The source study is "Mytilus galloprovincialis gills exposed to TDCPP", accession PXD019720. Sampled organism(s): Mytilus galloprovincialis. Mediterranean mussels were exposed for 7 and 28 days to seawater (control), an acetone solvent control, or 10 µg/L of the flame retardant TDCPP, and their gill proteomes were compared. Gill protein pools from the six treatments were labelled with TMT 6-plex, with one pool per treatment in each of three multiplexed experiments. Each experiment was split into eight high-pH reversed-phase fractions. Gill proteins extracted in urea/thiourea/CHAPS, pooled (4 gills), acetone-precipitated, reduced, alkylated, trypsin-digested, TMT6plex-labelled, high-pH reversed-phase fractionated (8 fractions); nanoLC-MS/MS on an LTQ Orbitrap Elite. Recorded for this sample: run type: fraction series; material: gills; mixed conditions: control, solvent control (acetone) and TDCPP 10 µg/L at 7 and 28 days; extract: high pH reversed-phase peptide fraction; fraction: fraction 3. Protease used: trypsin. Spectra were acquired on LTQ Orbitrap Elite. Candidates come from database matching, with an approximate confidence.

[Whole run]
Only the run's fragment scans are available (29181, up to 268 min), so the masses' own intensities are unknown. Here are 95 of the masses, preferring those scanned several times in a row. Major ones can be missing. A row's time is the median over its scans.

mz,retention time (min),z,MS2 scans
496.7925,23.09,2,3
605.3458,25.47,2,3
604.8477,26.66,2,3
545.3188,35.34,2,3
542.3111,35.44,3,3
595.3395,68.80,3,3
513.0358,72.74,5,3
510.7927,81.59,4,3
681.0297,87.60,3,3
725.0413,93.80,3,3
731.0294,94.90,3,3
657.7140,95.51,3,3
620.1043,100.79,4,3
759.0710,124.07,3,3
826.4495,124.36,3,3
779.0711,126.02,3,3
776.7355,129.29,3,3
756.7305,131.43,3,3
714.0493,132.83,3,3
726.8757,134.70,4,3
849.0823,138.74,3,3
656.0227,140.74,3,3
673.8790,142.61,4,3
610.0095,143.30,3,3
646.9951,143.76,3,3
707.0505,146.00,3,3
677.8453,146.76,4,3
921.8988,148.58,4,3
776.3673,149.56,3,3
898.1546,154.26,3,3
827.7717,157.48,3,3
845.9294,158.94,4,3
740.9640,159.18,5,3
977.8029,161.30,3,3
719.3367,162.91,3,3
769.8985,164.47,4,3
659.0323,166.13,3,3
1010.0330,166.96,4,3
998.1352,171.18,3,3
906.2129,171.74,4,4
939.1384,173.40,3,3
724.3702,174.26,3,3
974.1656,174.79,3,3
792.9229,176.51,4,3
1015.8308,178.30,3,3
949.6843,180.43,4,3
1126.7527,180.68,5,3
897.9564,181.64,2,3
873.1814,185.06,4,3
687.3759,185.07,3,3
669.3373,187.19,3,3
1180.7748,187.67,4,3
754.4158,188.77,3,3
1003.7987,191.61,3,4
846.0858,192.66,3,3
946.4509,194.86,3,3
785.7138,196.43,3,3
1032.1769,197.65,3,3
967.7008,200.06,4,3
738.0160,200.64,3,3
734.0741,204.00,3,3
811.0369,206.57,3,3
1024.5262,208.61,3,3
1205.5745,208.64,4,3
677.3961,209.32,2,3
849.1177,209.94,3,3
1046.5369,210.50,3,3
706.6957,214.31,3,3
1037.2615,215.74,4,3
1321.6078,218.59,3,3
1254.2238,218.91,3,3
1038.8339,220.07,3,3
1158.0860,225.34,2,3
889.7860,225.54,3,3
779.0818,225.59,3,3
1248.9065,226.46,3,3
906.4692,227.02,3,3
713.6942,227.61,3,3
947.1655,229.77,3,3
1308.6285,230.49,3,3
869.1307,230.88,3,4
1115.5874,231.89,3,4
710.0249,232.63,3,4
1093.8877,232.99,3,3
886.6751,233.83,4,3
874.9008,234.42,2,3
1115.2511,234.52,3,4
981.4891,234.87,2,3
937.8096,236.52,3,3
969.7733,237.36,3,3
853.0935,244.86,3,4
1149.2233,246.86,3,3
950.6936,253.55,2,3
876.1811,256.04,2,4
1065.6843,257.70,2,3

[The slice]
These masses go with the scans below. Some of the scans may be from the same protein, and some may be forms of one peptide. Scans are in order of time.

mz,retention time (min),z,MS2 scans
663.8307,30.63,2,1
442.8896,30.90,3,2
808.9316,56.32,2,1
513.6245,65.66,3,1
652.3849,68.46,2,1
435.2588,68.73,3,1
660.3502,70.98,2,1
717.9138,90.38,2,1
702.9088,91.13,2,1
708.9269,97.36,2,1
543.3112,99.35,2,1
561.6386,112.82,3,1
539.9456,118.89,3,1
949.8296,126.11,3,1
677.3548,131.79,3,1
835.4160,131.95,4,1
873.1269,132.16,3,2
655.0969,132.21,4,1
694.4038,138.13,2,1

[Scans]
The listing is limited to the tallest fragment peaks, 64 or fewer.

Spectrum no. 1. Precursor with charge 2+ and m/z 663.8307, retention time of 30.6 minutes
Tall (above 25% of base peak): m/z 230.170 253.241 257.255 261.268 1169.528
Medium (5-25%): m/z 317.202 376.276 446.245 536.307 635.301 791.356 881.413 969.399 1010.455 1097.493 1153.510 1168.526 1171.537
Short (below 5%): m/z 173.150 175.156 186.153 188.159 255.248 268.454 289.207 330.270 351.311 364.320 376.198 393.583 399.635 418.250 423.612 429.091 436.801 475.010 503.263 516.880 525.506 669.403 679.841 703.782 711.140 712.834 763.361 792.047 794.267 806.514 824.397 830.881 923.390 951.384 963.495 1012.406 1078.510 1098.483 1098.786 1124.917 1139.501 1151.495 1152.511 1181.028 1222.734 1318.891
Match: [TMT6plex]-SEGC[Carbamidomethyl]QC[Carbamidomethyl]K[TMT6plex]
Certainty: fairly high
Lower-ranked matches: -
Source protein: Uncharacterized protein (MGAL_10B067132, A0A8B6CJ24)
Fragment assignments:
| m/z | ion |
|---|---|
| 230.170 | intact tag |
| 446.245 | b2 |
| 791.356 | b5 |
| 536.307 | y2 |
| 881.413 | y5 |
| 317.202 | b1 |
| 1010.455 | y6 |
| 376.276 | y1 |
| 418.250 | a2 |
| 923.390 | a6 |
| 289.207 | a1 |
| 763.361 | a5 |
| 503.263 | b3 |
| 951.384 | b6 |
| 824.397 | y4 |

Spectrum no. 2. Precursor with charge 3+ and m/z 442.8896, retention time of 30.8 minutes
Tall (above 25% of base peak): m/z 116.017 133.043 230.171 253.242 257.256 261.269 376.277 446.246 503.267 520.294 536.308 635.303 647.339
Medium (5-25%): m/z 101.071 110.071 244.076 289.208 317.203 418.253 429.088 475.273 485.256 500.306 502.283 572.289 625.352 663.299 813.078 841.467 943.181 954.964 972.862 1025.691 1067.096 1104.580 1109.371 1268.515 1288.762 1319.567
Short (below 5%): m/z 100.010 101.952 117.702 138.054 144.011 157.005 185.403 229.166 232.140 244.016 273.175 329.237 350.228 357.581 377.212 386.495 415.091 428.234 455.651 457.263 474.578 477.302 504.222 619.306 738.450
Same neutral mass as scan 1, in a different charge state and at about the same time. The peaks in common include scan 1's b1, b2, b3, y1 and y2.
Match: [TMT6plex]-SEGC[Carbamidomethyl]QC[Carbamidomethyl]K[TMT6plex]
Certainty: high
Lower-ranked matches: -
Source protein: Uncharacterized protein (MGAL_10B067132, A0A8B6CJ24)
Fragment assignments:
| m/z | ion |
|---|---|
| 376.277 | y1 |
| 503.267 | b3 |
| 536.308 | y2 |
| 446.246 | b2 |
| 647.339 | y3-NH3 |
| 230.171 | intact tag |
| 133.043 | immonium C(cam) |
| 635.303 | a4 |
| 663.299 | b4 |
| 317.203 | b1 |
| 101.071 | immonium Q |
| 418.253 | a2 |
| 485.256 | b3-H2O |
| 475.273 | a3 |
| 289.208 | a1 |
| 428.234 | b2-H2O |

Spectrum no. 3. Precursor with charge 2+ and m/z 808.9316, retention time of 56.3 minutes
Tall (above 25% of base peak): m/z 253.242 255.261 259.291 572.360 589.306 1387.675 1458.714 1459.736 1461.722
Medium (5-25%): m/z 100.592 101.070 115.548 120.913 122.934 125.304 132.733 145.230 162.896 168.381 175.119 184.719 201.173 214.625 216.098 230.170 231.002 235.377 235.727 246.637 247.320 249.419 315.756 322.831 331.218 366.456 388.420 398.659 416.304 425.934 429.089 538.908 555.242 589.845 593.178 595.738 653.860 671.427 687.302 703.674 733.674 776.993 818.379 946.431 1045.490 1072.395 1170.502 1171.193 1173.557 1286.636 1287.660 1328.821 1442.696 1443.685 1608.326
Match: [TMT6plex]-TLQVQNDQASQR
Certainty: high
Lower-ranked matches: -
Source protein: Tropomyosin (P91958)
Fragment assignments:
| m/z | ion |
|---|---|
| 589.306 | y5 |
| 572.360 | b3 |
| 230.170 | intact tag |
| 1286.636 | y11 |
| 1045.490 | y9 |
| 331.218 | b1 |
| 1173.557 | y10 |
| 818.379 | y7 |
| 946.431 | y8 |
| 175.119 | y1 |
| 671.427 | b4 |
| 687.302 | y6-NH3 |
| 101.070 | immonium Q |
| 416.304 | a2 |

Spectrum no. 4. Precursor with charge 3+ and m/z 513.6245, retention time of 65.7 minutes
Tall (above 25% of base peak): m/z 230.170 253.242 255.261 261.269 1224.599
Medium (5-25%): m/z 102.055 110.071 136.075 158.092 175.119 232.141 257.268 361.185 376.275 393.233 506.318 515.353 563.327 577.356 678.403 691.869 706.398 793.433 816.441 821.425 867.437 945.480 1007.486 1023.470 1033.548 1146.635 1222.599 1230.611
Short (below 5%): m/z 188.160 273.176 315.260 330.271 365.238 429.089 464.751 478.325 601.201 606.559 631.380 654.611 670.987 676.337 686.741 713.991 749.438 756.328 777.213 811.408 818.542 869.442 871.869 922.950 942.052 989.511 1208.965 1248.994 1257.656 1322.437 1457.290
Match: [TMT6plex]-YIAEDADRK[TMT6plex]
Certainty: high
Lower-ranked matches: -
Source protein: a variant or close relative of Tropomyosin (P91958)
Fragment assignments:
| m/z | ion |
|---|---|
| 230.170 | intact tag |
| 376.275 | y1 |
| 393.233 | b1 |
| 821.425 | b5 |
| 1007.486 | b7 |
| 577.356 | b3 |
| 506.318 | b2 |
| 136.075 | immonium Y |
| 793.433 | a5 |
| 1033.548 | y7 |
| 706.398 | b4 |
| 102.055 | immonium E |
| 1146.635 | y8 |
| 515.353 | y2-NH3 |
| 945.480 | y6-NH3 |
| 816.441 | y5-NH3 |
| 678.403 | a4 |
| 365.238 | a1 |
| 478.325 | a2 |

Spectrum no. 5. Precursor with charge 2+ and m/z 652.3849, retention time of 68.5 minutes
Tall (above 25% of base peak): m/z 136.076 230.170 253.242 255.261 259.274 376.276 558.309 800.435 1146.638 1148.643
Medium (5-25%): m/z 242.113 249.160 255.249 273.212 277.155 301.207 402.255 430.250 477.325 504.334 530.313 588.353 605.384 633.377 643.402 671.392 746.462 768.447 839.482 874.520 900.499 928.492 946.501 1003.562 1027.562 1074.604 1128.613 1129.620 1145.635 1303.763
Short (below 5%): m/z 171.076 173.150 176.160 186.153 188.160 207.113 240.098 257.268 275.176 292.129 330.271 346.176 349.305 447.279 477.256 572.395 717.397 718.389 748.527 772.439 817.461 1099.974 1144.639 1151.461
Match: [TMT6plex]-AEQLEQK[TMT6plex]
Certainty: high
Lower-ranked matches: -
Source protein: Tropomyosin (P91958)
Fragment assignments:
| m/z | ion |
|---|---|
| 230.170 | intact tag |
| 376.276 | y1 |
| 558.309 | b3 |
| 800.435 | b5 |
| 430.250 | b2 |
| 671.392 | b4 |
| 633.377 | y3 |
| 746.462 | y4 |
| 504.334 | y2 |
| 1303.763 | prec |
| 273.212 | a1 |
| 1003.562 | y6 |
| 301.207 | b1 |
| 530.313 | a3 |
| 402.255 | a2 |
| 874.520 | y5 |
| 928.492 | b6 |
| 643.402 | a4 |
| 900.499 | a6 |
| 772.439 | a5 |

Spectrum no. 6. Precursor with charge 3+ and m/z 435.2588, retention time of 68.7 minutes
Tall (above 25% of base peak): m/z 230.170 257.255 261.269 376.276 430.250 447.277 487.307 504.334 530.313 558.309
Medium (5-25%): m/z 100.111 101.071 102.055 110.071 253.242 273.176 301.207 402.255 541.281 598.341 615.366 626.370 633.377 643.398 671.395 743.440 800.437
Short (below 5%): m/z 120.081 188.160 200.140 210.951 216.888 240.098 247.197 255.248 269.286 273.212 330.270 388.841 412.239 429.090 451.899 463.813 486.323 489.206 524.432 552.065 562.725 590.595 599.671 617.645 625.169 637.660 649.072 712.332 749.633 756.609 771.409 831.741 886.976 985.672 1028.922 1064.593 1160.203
Same neutral mass as scan 5, in a different charge state and at about the same time. Recurring here: scan 5's b1, b2, b3, b4, b5, y1, y2 and y3.
Match: [TMT6plex]-AEQLEQK[TMT6plex]
Certainty: high
Lower-ranked matches: -
Source protein: Tropomyosin (P91958)
Fragment assignments:
| m/z | ion |
|---|---|
| 558.309 | b3 |
| 430.250 | b2 |
| 504.334 | y2 |
| 376.276 | y1 |
| 530.313 | a3 |
| 230.170 | intact tag |
| 487.307 | y2-NH3 |
| 301.207 | b1 |
| 671.395 | b4 |
| 633.377 | y3 |
| 615.366 | y3-H2O |
| 102.055 | immonium E |
| 402.255 | a2 |
| 101.071 | immonium Q |
| 643.398 | a4 |
| 800.437 | b5 |
| 541.281 | b3-NH3 |
| 486.323 | y2-H2O |
| 273.212 | a1 |
| 412.239 | b2-H2O |

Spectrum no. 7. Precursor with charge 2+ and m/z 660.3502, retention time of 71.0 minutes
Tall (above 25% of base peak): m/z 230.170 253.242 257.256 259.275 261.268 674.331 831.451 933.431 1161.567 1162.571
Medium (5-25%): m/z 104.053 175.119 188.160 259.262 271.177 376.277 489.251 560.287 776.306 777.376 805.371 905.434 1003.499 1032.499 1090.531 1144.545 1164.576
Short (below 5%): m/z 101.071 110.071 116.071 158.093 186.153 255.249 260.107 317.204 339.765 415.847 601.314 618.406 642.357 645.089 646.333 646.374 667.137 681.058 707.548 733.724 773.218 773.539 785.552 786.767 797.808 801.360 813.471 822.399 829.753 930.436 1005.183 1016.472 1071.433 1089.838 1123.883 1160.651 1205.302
Match: [TMT6plex]-SGDANMQVIR
Certainty: high
Lower-ranked matches: -
Source protein: Uncharacterized protein (MGAL_10B067132, A0A8B6CJ24)
Fragment assignments:
| m/z | ion |
|---|---|
| 674.331 | b5 |
| 230.170 | intact tag |
| 831.451 | y7 |
| 933.431 | b7 |
| 175.119 | y1 |
| 805.371 | b6 |
| 489.251 | b3 |
| 1003.499 | y9 |
| 905.434 | a7 |
| 104.053 | immonium M |
| 560.287 | b4 |
| 1032.499 | b8 |
| 777.376 | a6 |
| 271.177 | y2-NH3 |
| 158.093 | y1-NH3 |
| 646.333 | a5 |
| 317.204 | b1 |
| 646.374 | y5 |
| 101.071 | immonium Q |

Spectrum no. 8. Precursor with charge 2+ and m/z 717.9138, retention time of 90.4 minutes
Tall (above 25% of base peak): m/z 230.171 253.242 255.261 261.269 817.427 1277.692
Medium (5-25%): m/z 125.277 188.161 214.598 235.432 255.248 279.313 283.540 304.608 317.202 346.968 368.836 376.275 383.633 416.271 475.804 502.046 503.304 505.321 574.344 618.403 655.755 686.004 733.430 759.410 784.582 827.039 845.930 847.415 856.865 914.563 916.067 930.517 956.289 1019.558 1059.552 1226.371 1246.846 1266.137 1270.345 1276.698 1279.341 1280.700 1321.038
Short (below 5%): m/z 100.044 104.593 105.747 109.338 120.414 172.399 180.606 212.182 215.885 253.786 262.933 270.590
Match: [TMT6plex]-SVSAQDLEK[TMT6plex]
Certainty: high
Lower-ranked matches: -
Source protein: Spastin/Vps4 C-terminal domain-containing protein (MGAL_10B003032, A0A8B6C7X5)
Fragment assignments:
| m/z | ion |
|---|---|
| 230.171 | intact tag |
| 817.427 | b6 |
| 317.202 | b1 |
| 376.275 | y1 |
| 733.430 | y4 |
| 1059.552 | b8 |
| 1019.558 | y7 |
| 574.344 | b4 |
| 503.304 | b3 |
| 618.403 | y3 |
| 505.321 | y2 |
| 930.517 | b7 |
| 416.271 | b2 |

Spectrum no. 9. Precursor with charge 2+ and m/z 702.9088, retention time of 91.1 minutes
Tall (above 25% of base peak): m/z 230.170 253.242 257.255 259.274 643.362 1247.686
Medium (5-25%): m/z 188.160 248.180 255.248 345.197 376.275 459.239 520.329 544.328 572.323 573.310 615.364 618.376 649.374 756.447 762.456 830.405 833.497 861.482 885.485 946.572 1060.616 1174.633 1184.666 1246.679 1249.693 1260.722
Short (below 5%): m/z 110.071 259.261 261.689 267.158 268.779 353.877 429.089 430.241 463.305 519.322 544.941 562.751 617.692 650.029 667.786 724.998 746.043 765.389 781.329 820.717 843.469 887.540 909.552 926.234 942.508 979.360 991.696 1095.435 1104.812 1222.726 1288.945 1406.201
Match: [TMT6plex]-DNLAIEGSK[TMT6plex]
Certainty: high
Lower-ranked matches: -
Source protein: Myeloid leukemia factor 1 (MGAL_10B001695, A0A8B6BGN5)
Fragment assignments:
| m/z | ion |
|---|---|
| 230.170 | intact tag |
| 643.362 | b4 |
| 345.197 | b1 |
| 833.497 | y6 |
| 756.447 | b5 |
| 649.374 | y4 |
| 544.328 | a3 |
| 520.329 | y3 |
| 459.239 | b2 |
| 762.456 | y5 |
| 572.323 | b3 |
| 376.275 | y1 |
| 885.485 | b6 |
| 615.364 | a4 |
| 946.572 | y7 |
| 1060.616 | y8 |
| 463.305 | y2 |
| 942.508 | b7 |

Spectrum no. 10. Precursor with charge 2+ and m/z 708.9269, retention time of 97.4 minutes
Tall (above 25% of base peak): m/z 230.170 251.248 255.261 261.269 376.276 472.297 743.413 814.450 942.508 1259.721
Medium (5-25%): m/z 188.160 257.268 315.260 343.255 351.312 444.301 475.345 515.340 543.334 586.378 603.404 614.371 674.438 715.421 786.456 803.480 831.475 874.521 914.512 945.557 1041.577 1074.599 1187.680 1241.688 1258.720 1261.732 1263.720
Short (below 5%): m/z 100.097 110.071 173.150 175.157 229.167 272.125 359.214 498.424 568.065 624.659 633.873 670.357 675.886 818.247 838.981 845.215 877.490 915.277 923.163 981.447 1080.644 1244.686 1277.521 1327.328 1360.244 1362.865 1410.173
Match: [TMT6plex]-LEAAEAQVK[TMT6plex]
Certainty: high
Lower-ranked matches: -
Source protein: a variant or close relative of Tropomyosin (P91958)
Fragment assignments:
| m/z | ion |
|---|---|
| 230.170 | intact tag |
| 942.508 | b7 |
| 743.413 | b5 |
| 814.450 | b6 |
| 472.297 | b2 |
| 376.276 | y1 |
| 614.371 | b4 |
| 1074.599 | y8 |
| 874.521 | y6 |
| 543.334 | b3 |
| 343.255 | b1 |
| 315.260 | a1 |
| 1041.577 | b8 |
| 674.438 | y4 |
| 603.404 | y3 |
| 945.557 | y7 |
| 475.345 | y2 |
| 715.421 | a5 |
| 803.480 | y5 |
| 914.512 | a7 |
| 786.456 | y5-NH3 |
| 515.340 | a3 |
| 586.378 | y3-NH3 |
| 444.301 | a2 |
| 272.125 | int. EAA |

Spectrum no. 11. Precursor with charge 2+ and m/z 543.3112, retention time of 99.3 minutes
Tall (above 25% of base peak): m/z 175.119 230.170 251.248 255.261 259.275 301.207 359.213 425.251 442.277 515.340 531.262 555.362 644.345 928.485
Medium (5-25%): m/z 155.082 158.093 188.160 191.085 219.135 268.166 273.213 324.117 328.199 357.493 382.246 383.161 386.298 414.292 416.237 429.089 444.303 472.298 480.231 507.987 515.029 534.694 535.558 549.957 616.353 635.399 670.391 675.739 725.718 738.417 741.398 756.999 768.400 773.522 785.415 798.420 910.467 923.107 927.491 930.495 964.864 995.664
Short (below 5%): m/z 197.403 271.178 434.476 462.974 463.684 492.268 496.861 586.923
Match: [TMT6plex]-ADDIPGLR
Certainty: high
Lower-ranked matches: -
Source protein: Protein phosphatase 1 regulatory subunit 32 (MGAL_10B083336, A0A8B6DUH0)
Fragment assignments:
| m/z | ion |
|---|---|
| 531.262 | b3 |
| 555.362 | y5 |
| 230.170 | intact tag |
| 425.251 | y4-NH3 |
| 644.345 | b4 |
| 175.119 | y1 |
| 301.207 | b1 |
| 442.277 | y4 |
| 798.420 | b6 |
| 273.213 | a1 |
| 616.353 | a4 |
| 416.237 | b2 |
| 785.415 | y7 |
| 268.166 | int. IPG |
| 670.391 | y6 |
| 155.082 | int. PG |
| 158.093 | y1-NH3 |
| 741.398 | b5 |
| 328.199 | y3-NH3 |
| 271.178 | y2-NH3 |

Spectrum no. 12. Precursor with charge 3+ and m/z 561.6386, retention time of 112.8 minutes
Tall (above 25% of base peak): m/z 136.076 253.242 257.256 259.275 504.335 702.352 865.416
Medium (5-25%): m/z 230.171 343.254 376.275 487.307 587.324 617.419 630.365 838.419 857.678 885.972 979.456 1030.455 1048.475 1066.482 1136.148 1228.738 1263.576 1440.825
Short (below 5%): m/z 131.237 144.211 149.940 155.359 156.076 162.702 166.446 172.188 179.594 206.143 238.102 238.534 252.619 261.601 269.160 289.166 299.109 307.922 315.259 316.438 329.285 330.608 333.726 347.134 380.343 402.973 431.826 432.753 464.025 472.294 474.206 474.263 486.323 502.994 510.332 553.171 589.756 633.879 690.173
Match: [TMT6plex]-IEDDYNSLQK[TMT6plex]
Certainty: high
Lower-ranked matches: -
Source protein: Tropomyosin (P91958)
Fragment assignments:
| m/z | ion |
|---|---|
| 702.352 | b4 |
| 136.076 | immonium Y |
| 504.335 | y2 |
| 865.416 | b5 |
| 230.171 | intact tag |
| 376.275 | y1 |
| 1048.475 | b7-H2O |
| 587.324 | b3 |
| 1066.482 | b7 |
| 979.456 | b6 |
| 487.307 | y2-NH3 |
| 343.254 | b1 |
| 617.419 | y3 |
| 486.323 | y2-H2O |
| 472.294 | b2 |
| 315.259 | a1 |

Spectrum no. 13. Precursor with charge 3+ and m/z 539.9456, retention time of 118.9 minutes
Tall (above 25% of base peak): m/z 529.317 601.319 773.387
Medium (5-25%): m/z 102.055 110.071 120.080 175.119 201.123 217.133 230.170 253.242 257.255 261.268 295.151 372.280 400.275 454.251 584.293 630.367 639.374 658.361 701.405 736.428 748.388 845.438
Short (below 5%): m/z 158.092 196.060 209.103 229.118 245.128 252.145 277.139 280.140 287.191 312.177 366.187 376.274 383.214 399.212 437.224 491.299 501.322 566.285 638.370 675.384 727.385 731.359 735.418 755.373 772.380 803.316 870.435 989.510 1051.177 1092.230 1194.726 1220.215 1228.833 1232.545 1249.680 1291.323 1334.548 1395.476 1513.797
Match: [TMT6plex]-GLEEDPFFAAHR
Certainty: high
Lower-ranked matches: -
Source protein: Myeloid leukemia factor 1 (MGAL_10B001695, A0A8B6BGN5)
Fragment assignments:
| m/z | ion |
|---|---|
| 773.387 | b5 |
| 601.319 | y5 |
| 529.317 | b3 |
| 748.388 | y6 |
| 454.251 | y4 |
| 120.080 | immonium F |
| 400.275 | b2 |
| 658.361 | b4 |
| 175.119 | y1 |
| 845.438 | y7 |
| 110.071 | immonium H |
| 102.055 | immonium E |
| 230.170 | intact tag |
| 295.151 | y2-NH3 |
| 217.133 | int. PF-CO |
| 630.367 | a4 |
| 584.293 | y5-NH3 |
| 372.280 | a2 |
| 312.177 | y2 |
| 501.322 | a3 |
| 287.191 | b1 |
| 383.214 | y3 |
| 755.373 | b5-H2O |
| 366.187 | y3-NH3 |
| 209.103 | int. AH |
| 245.128 | int. PF |
| 870.435 | b6 |
| 731.359 | y6-NH3 |
| 437.224 | y4-NH3 |
| 280.140 | int. AAH |
| 158.092 | y1-NH3 |

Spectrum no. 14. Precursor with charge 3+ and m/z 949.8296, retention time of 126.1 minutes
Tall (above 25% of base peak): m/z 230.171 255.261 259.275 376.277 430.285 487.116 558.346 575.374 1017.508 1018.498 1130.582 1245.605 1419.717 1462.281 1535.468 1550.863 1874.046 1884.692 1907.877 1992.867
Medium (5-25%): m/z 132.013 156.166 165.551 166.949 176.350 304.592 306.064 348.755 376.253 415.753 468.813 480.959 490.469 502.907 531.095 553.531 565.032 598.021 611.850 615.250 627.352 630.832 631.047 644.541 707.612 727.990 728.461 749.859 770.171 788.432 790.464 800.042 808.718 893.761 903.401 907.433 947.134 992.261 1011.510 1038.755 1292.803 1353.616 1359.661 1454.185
Match: [TMT6plex]-SIQTENDLDNTQTQLQDVQAK[TMT6plex]
Certainty: fairly high
Lower-ranked matches: -
Source protein: Tropomyosin (P91958)
Fragment assignments:
| m/z | ion |
|---|---|
| 1017.508 | b7 |
| 558.346 | b3 |
| 1245.605 | b9 |
| 575.374 | y3 |
| 430.285 | b2 |
| 376.277 | y1 |
| 230.171 | intact tag |
| 1130.582 | b8 |
| 1359.661 | b10 |
| 788.432 | b5 |

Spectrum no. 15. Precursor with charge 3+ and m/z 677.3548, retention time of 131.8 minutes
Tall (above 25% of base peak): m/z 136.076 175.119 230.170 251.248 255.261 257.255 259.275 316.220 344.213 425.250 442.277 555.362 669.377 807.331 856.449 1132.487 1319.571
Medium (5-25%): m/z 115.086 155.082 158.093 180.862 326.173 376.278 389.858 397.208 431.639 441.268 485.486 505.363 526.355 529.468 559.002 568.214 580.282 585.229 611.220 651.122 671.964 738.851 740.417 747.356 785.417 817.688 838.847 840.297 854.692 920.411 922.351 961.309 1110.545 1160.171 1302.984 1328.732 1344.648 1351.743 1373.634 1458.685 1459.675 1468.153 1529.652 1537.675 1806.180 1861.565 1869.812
Relative to scan 11, the neutral mass is about 944.43 Da heavier. Shared peaks include scan 11's y1, y4, y5 and y7.
Match: [TMT6plex]-NPIDAYDRADDIPGLR
Certainty: high
Lower-ranked matches: -
Source protein: Protein phosphatase 1 regulatory subunit 32 (MGAL_10B083336, A0A8B6DUH0)
Fragment assignments:
| m/z | ion |
|---|---|
| 669.377 | b4 |
| 555.362 | y5 |
| 230.170 | intact tag |
| 344.213 | b1 |
| 175.119 | y1 |
| 136.076 | immonium Y |
| 442.277 | y4 |
| 425.250 | y4-NH3 |
| 856.449 | y8 |
| 316.220 | a1 |
| 1459.675 | y13-NH3 |
| 740.417 | b5 |
| 1110.545 | y10-NH3 |
| 155.082 | int. PG |
| 1344.648 | y12-NH3 |
| 1458.685 | b11-NH3 |
| 326.173 | int. PID |
| 526.355 | a3 |
| 158.093 | y1-NH3 |
| 785.417 | y7 |
| 397.208 | int. PIDA |
| 441.268 | b2 |
| 738.851 | y13 2+ |

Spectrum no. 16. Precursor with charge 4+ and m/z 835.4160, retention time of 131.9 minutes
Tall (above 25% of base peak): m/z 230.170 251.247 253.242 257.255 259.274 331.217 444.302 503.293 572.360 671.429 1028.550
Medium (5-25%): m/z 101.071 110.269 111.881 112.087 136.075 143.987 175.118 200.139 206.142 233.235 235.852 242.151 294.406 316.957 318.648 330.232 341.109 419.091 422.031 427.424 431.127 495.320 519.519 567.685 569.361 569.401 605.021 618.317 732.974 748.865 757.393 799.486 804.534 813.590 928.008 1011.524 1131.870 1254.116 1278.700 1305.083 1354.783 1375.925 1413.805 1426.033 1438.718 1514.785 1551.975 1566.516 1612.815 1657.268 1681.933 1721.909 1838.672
Relative to scan 3, this peptide measures about 1721.79 Da heavier. Shared peaks include scan 3's b1, b3, b4 and y1.
Match: [TMT6plex]-TLQVQNDQASQREDSYEETIRDLTNR
Certainty: fairly high
Lower-ranked matches: -
Source protein: Tropomyosin (P91958)
Fragment assignments:
| m/z | ion |
|---|---|
| 572.360 | b3 |
| 671.429 | b4 |
| 1028.550 | b7 |
| 503.293 | y4 |
| 444.302 | b2 |
| 230.170 | intact tag |
| 331.217 | b1 |
| 799.486 | b5 |
| 618.317 | y5 |
| 757.393 | y6-NH3 |
| 175.118 | y1 |
| 748.865 | y12 2+ |
| 136.075 | immonium Y |
| 112.087 | immonium R-NH3 |
| 1011.524 | b7-NH3 |
| 101.071 | immonium Q |

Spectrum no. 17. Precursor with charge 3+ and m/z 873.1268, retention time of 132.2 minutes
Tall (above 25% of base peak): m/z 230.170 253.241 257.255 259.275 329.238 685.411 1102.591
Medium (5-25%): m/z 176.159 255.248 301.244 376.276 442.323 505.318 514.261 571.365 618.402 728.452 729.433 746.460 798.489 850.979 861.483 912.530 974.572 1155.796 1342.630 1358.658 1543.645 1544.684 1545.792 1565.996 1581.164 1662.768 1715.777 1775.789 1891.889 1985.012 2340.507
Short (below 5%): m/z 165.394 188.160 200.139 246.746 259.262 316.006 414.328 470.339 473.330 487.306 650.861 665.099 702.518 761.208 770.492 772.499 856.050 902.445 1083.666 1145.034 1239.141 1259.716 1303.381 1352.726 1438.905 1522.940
Match: [TMT6plex]-VLENLNC[Carbamidomethyl]GNDERIDQLEK[TMT6plex]
Certainty: high
Lower-ranked matches: -
Source protein: Tropomyosin (P91958)
Fragment assignments:
| m/z | ion |
|---|---|
| 230.170 | intact tag |
| 329.238 | b1 |
| 685.411 | b4 |
| 798.489 | b5 |
| 301.244 | a1 |
| 861.483 | y5 |
| 746.460 | y4 |
| 571.365 | b3 |
| 505.318 | y2 |
| 442.323 | b2 |
| 376.276 | y1 |
| 1358.658 | b10 |
| 912.530 | b6 |
| 729.433 | y4-NH3 |
| 974.572 | y6 |
| 618.402 | y3 |
| 514.261 | int. DERI |
| 728.452 | y4-H2O |
| 1259.716 | y8 |
| 770.492 | a5 |
| 487.306 | y2-H2O |
| 414.328 | a2 |

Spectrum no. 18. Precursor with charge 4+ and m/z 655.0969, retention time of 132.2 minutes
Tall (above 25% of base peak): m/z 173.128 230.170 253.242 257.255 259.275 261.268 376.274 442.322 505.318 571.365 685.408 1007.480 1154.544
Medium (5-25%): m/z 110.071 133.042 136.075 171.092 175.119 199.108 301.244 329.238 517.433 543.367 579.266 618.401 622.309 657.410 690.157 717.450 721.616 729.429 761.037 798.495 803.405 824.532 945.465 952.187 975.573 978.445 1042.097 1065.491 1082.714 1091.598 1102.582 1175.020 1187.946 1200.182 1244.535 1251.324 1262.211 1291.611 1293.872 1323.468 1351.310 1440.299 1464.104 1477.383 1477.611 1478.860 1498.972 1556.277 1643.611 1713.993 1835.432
Same neutral mass as scan 17, in a different charge state and at about the same time. The peaks in common include that scan's b1, b2, b3, b4, b5, y1, y2 and y3.
Match: [TMT6plex]-VLENLNC[Carbamidomethyl]GNDERIDQLEK[TMT6plex]
Certainty: fairly high
Lower-ranked matches: -
Source protein: Tropomyosin (P91958)
Fragment assignments:
| m/z | ion |
|---|---|
| 685.408 | b4 |
| 571.365 | b3 |
| 442.322 | b2 |
| 230.170 | intact tag |
| 505.318 | y2 |
| 376.274 | y1 |
| 329.238 | b1 |
| 798.495 | b5 |
| 301.244 | a1 |
| 729.429 | y4-NH3 |
| 657.410 | a4 |
| 618.401 | y3 |
| 543.367 | a3 |
| 133.042 | immonium C(cam) |

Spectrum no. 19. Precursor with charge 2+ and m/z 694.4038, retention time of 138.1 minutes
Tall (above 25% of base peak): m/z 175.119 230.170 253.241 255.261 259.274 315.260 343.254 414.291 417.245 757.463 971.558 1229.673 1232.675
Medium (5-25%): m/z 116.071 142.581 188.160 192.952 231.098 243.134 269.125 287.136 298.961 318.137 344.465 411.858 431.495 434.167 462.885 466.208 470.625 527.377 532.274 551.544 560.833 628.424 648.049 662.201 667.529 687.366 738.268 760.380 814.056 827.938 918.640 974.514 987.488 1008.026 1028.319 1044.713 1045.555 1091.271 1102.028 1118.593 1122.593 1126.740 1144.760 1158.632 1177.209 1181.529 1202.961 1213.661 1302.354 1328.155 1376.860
Match: [TMT6plex]-LAITEVDLER
Certainty: high
Lower-ranked matches: -
Source protein: Tropomyosin (P91958)
Fragment assignments:
| m/z | ion |
|---|---|
| 230.170 | intact tag |
| 971.558 | b7 |
| 417.245 | y3 |
| 175.119 | y1 |
| 343.254 | b1 |
| 757.463 | b5 |
| 414.291 | b2 |
| 315.260 | a1 |
| 1045.555 | y9 |
| 974.514 | y8 |
| 628.424 | b4 |
| 527.377 | b3 |
| 760.380 | y6 |
| 287.136 | y2-NH3 |
| 532.274 | y4 |

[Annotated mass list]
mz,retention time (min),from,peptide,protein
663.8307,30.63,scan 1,[TMT6plex]-SEGC[Carbamidomethyl]QC[Carbamidomethyl]K[TMT6plex],Uncharacterized protein (A0A8B6CJ24)
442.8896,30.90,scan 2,[TMT6plex]-SEGC[Carbamidomethyl]QC[Carbamidomethyl]K[TMT6plex],Uncharacterized protein (A0A8B6CJ24)
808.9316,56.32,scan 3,[TMT6plex]-TLQVQNDQASQR,Tropomyosin (P91958)
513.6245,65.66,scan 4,[TMT6plex]-YIAEDADRK[TMT6plex],a variant or close relative of Tropomyosin (P91958)
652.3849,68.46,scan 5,[TMT6plex]-AEQLEQK[TMT6plex],Tropomyosin (P91958)
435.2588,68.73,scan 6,[TMT6plex]-AEQLEQK[TMT6plex],Tropomyosin (P91958)
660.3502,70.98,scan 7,[TMT6plex]-SGDANMQVIR,Uncharacterized protein (A0A8B6CJ24)
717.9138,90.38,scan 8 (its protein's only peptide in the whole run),[TMT6plex]-SVSAQDLEK[TMT6plex],Spastin/Vps4 C-terminal domain-containing protein (A0A8B6C7X5) (rests on one peptide)
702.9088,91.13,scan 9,[TMT6plex]-DNLAIEGSK[TMT6plex],Myeloid leukemia factor 1 (A0A8B6BGN5)
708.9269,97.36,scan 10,[TMT6plex]-LEAAEAQVK[TMT6plex],a variant or close relative of Tropomyosin (P91958)
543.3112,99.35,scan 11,[TMT6plex]-ADDIPGLR,Protein phosphatase 1 regulatory subunit 32 (A0A8B6DUH0)
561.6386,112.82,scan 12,[TMT6plex]-IEDDYNSLQK[TMT6plex],Tropomyosin (P91958)
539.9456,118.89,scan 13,[TMT6plex]-GLEEDPFFAAHR,Myeloid leukemia factor 1 (A0A8B6BGN5)
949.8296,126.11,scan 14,[TMT6plex]-SIQTENDLDNTQTQLQDVQAK[TMT6plex],Tropomyosin (P91958)
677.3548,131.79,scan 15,[TMT6plex]-NPIDAYDRADDIPGLR,Protein phosphatase 1 regulatory subunit 32 (A0A8B6DUH0)
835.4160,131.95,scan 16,[TMT6plex]-TLQVQNDQASQREDSYEETIRDLTNR,Tropomyosin (P91958)
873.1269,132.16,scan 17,[TMT6plex]-VLENLNC[Carbamidomethyl]GNDERIDQLEK[TMT6plex],Tropomyosin (P91958)
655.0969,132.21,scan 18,[TMT6plex]-VLENLNC[Carbamidomethyl]GNDERIDQLEK[TMT6plex],Tropomyosin (P91958)
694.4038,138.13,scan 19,[TMT6plex]-LAITEVDLER,Tropomyosin (P91958)

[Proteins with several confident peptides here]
- Scans 1, 2 and 7: 2 peptides of Uncharacterized protein (MGAL_10B067132, A0A8B6CJ24). These scans cover residues 430-436 and 484-493 of its 736 residues.
- Scans 3, 4, 5, 6, 10, 12, 14, 16, 17, 18 and 19: 9 peptides of Tropomyosin (P91958) or of its close relatives.
- Scans 9 and 13: 2 peptides of Myeloid leukemia factor 1 (MGAL_10B001695, A0A8B6BGN5). These scans cover residues 9-20 and 231-239 of its 250 residues.
- Scans 11 and 15: 2 peptides of Protein phosphatase 1 regulatory subunit 32 (MGAL_10B083336, A0A8B6DUH0). These scans cover residues 282-297 of its 458 residues.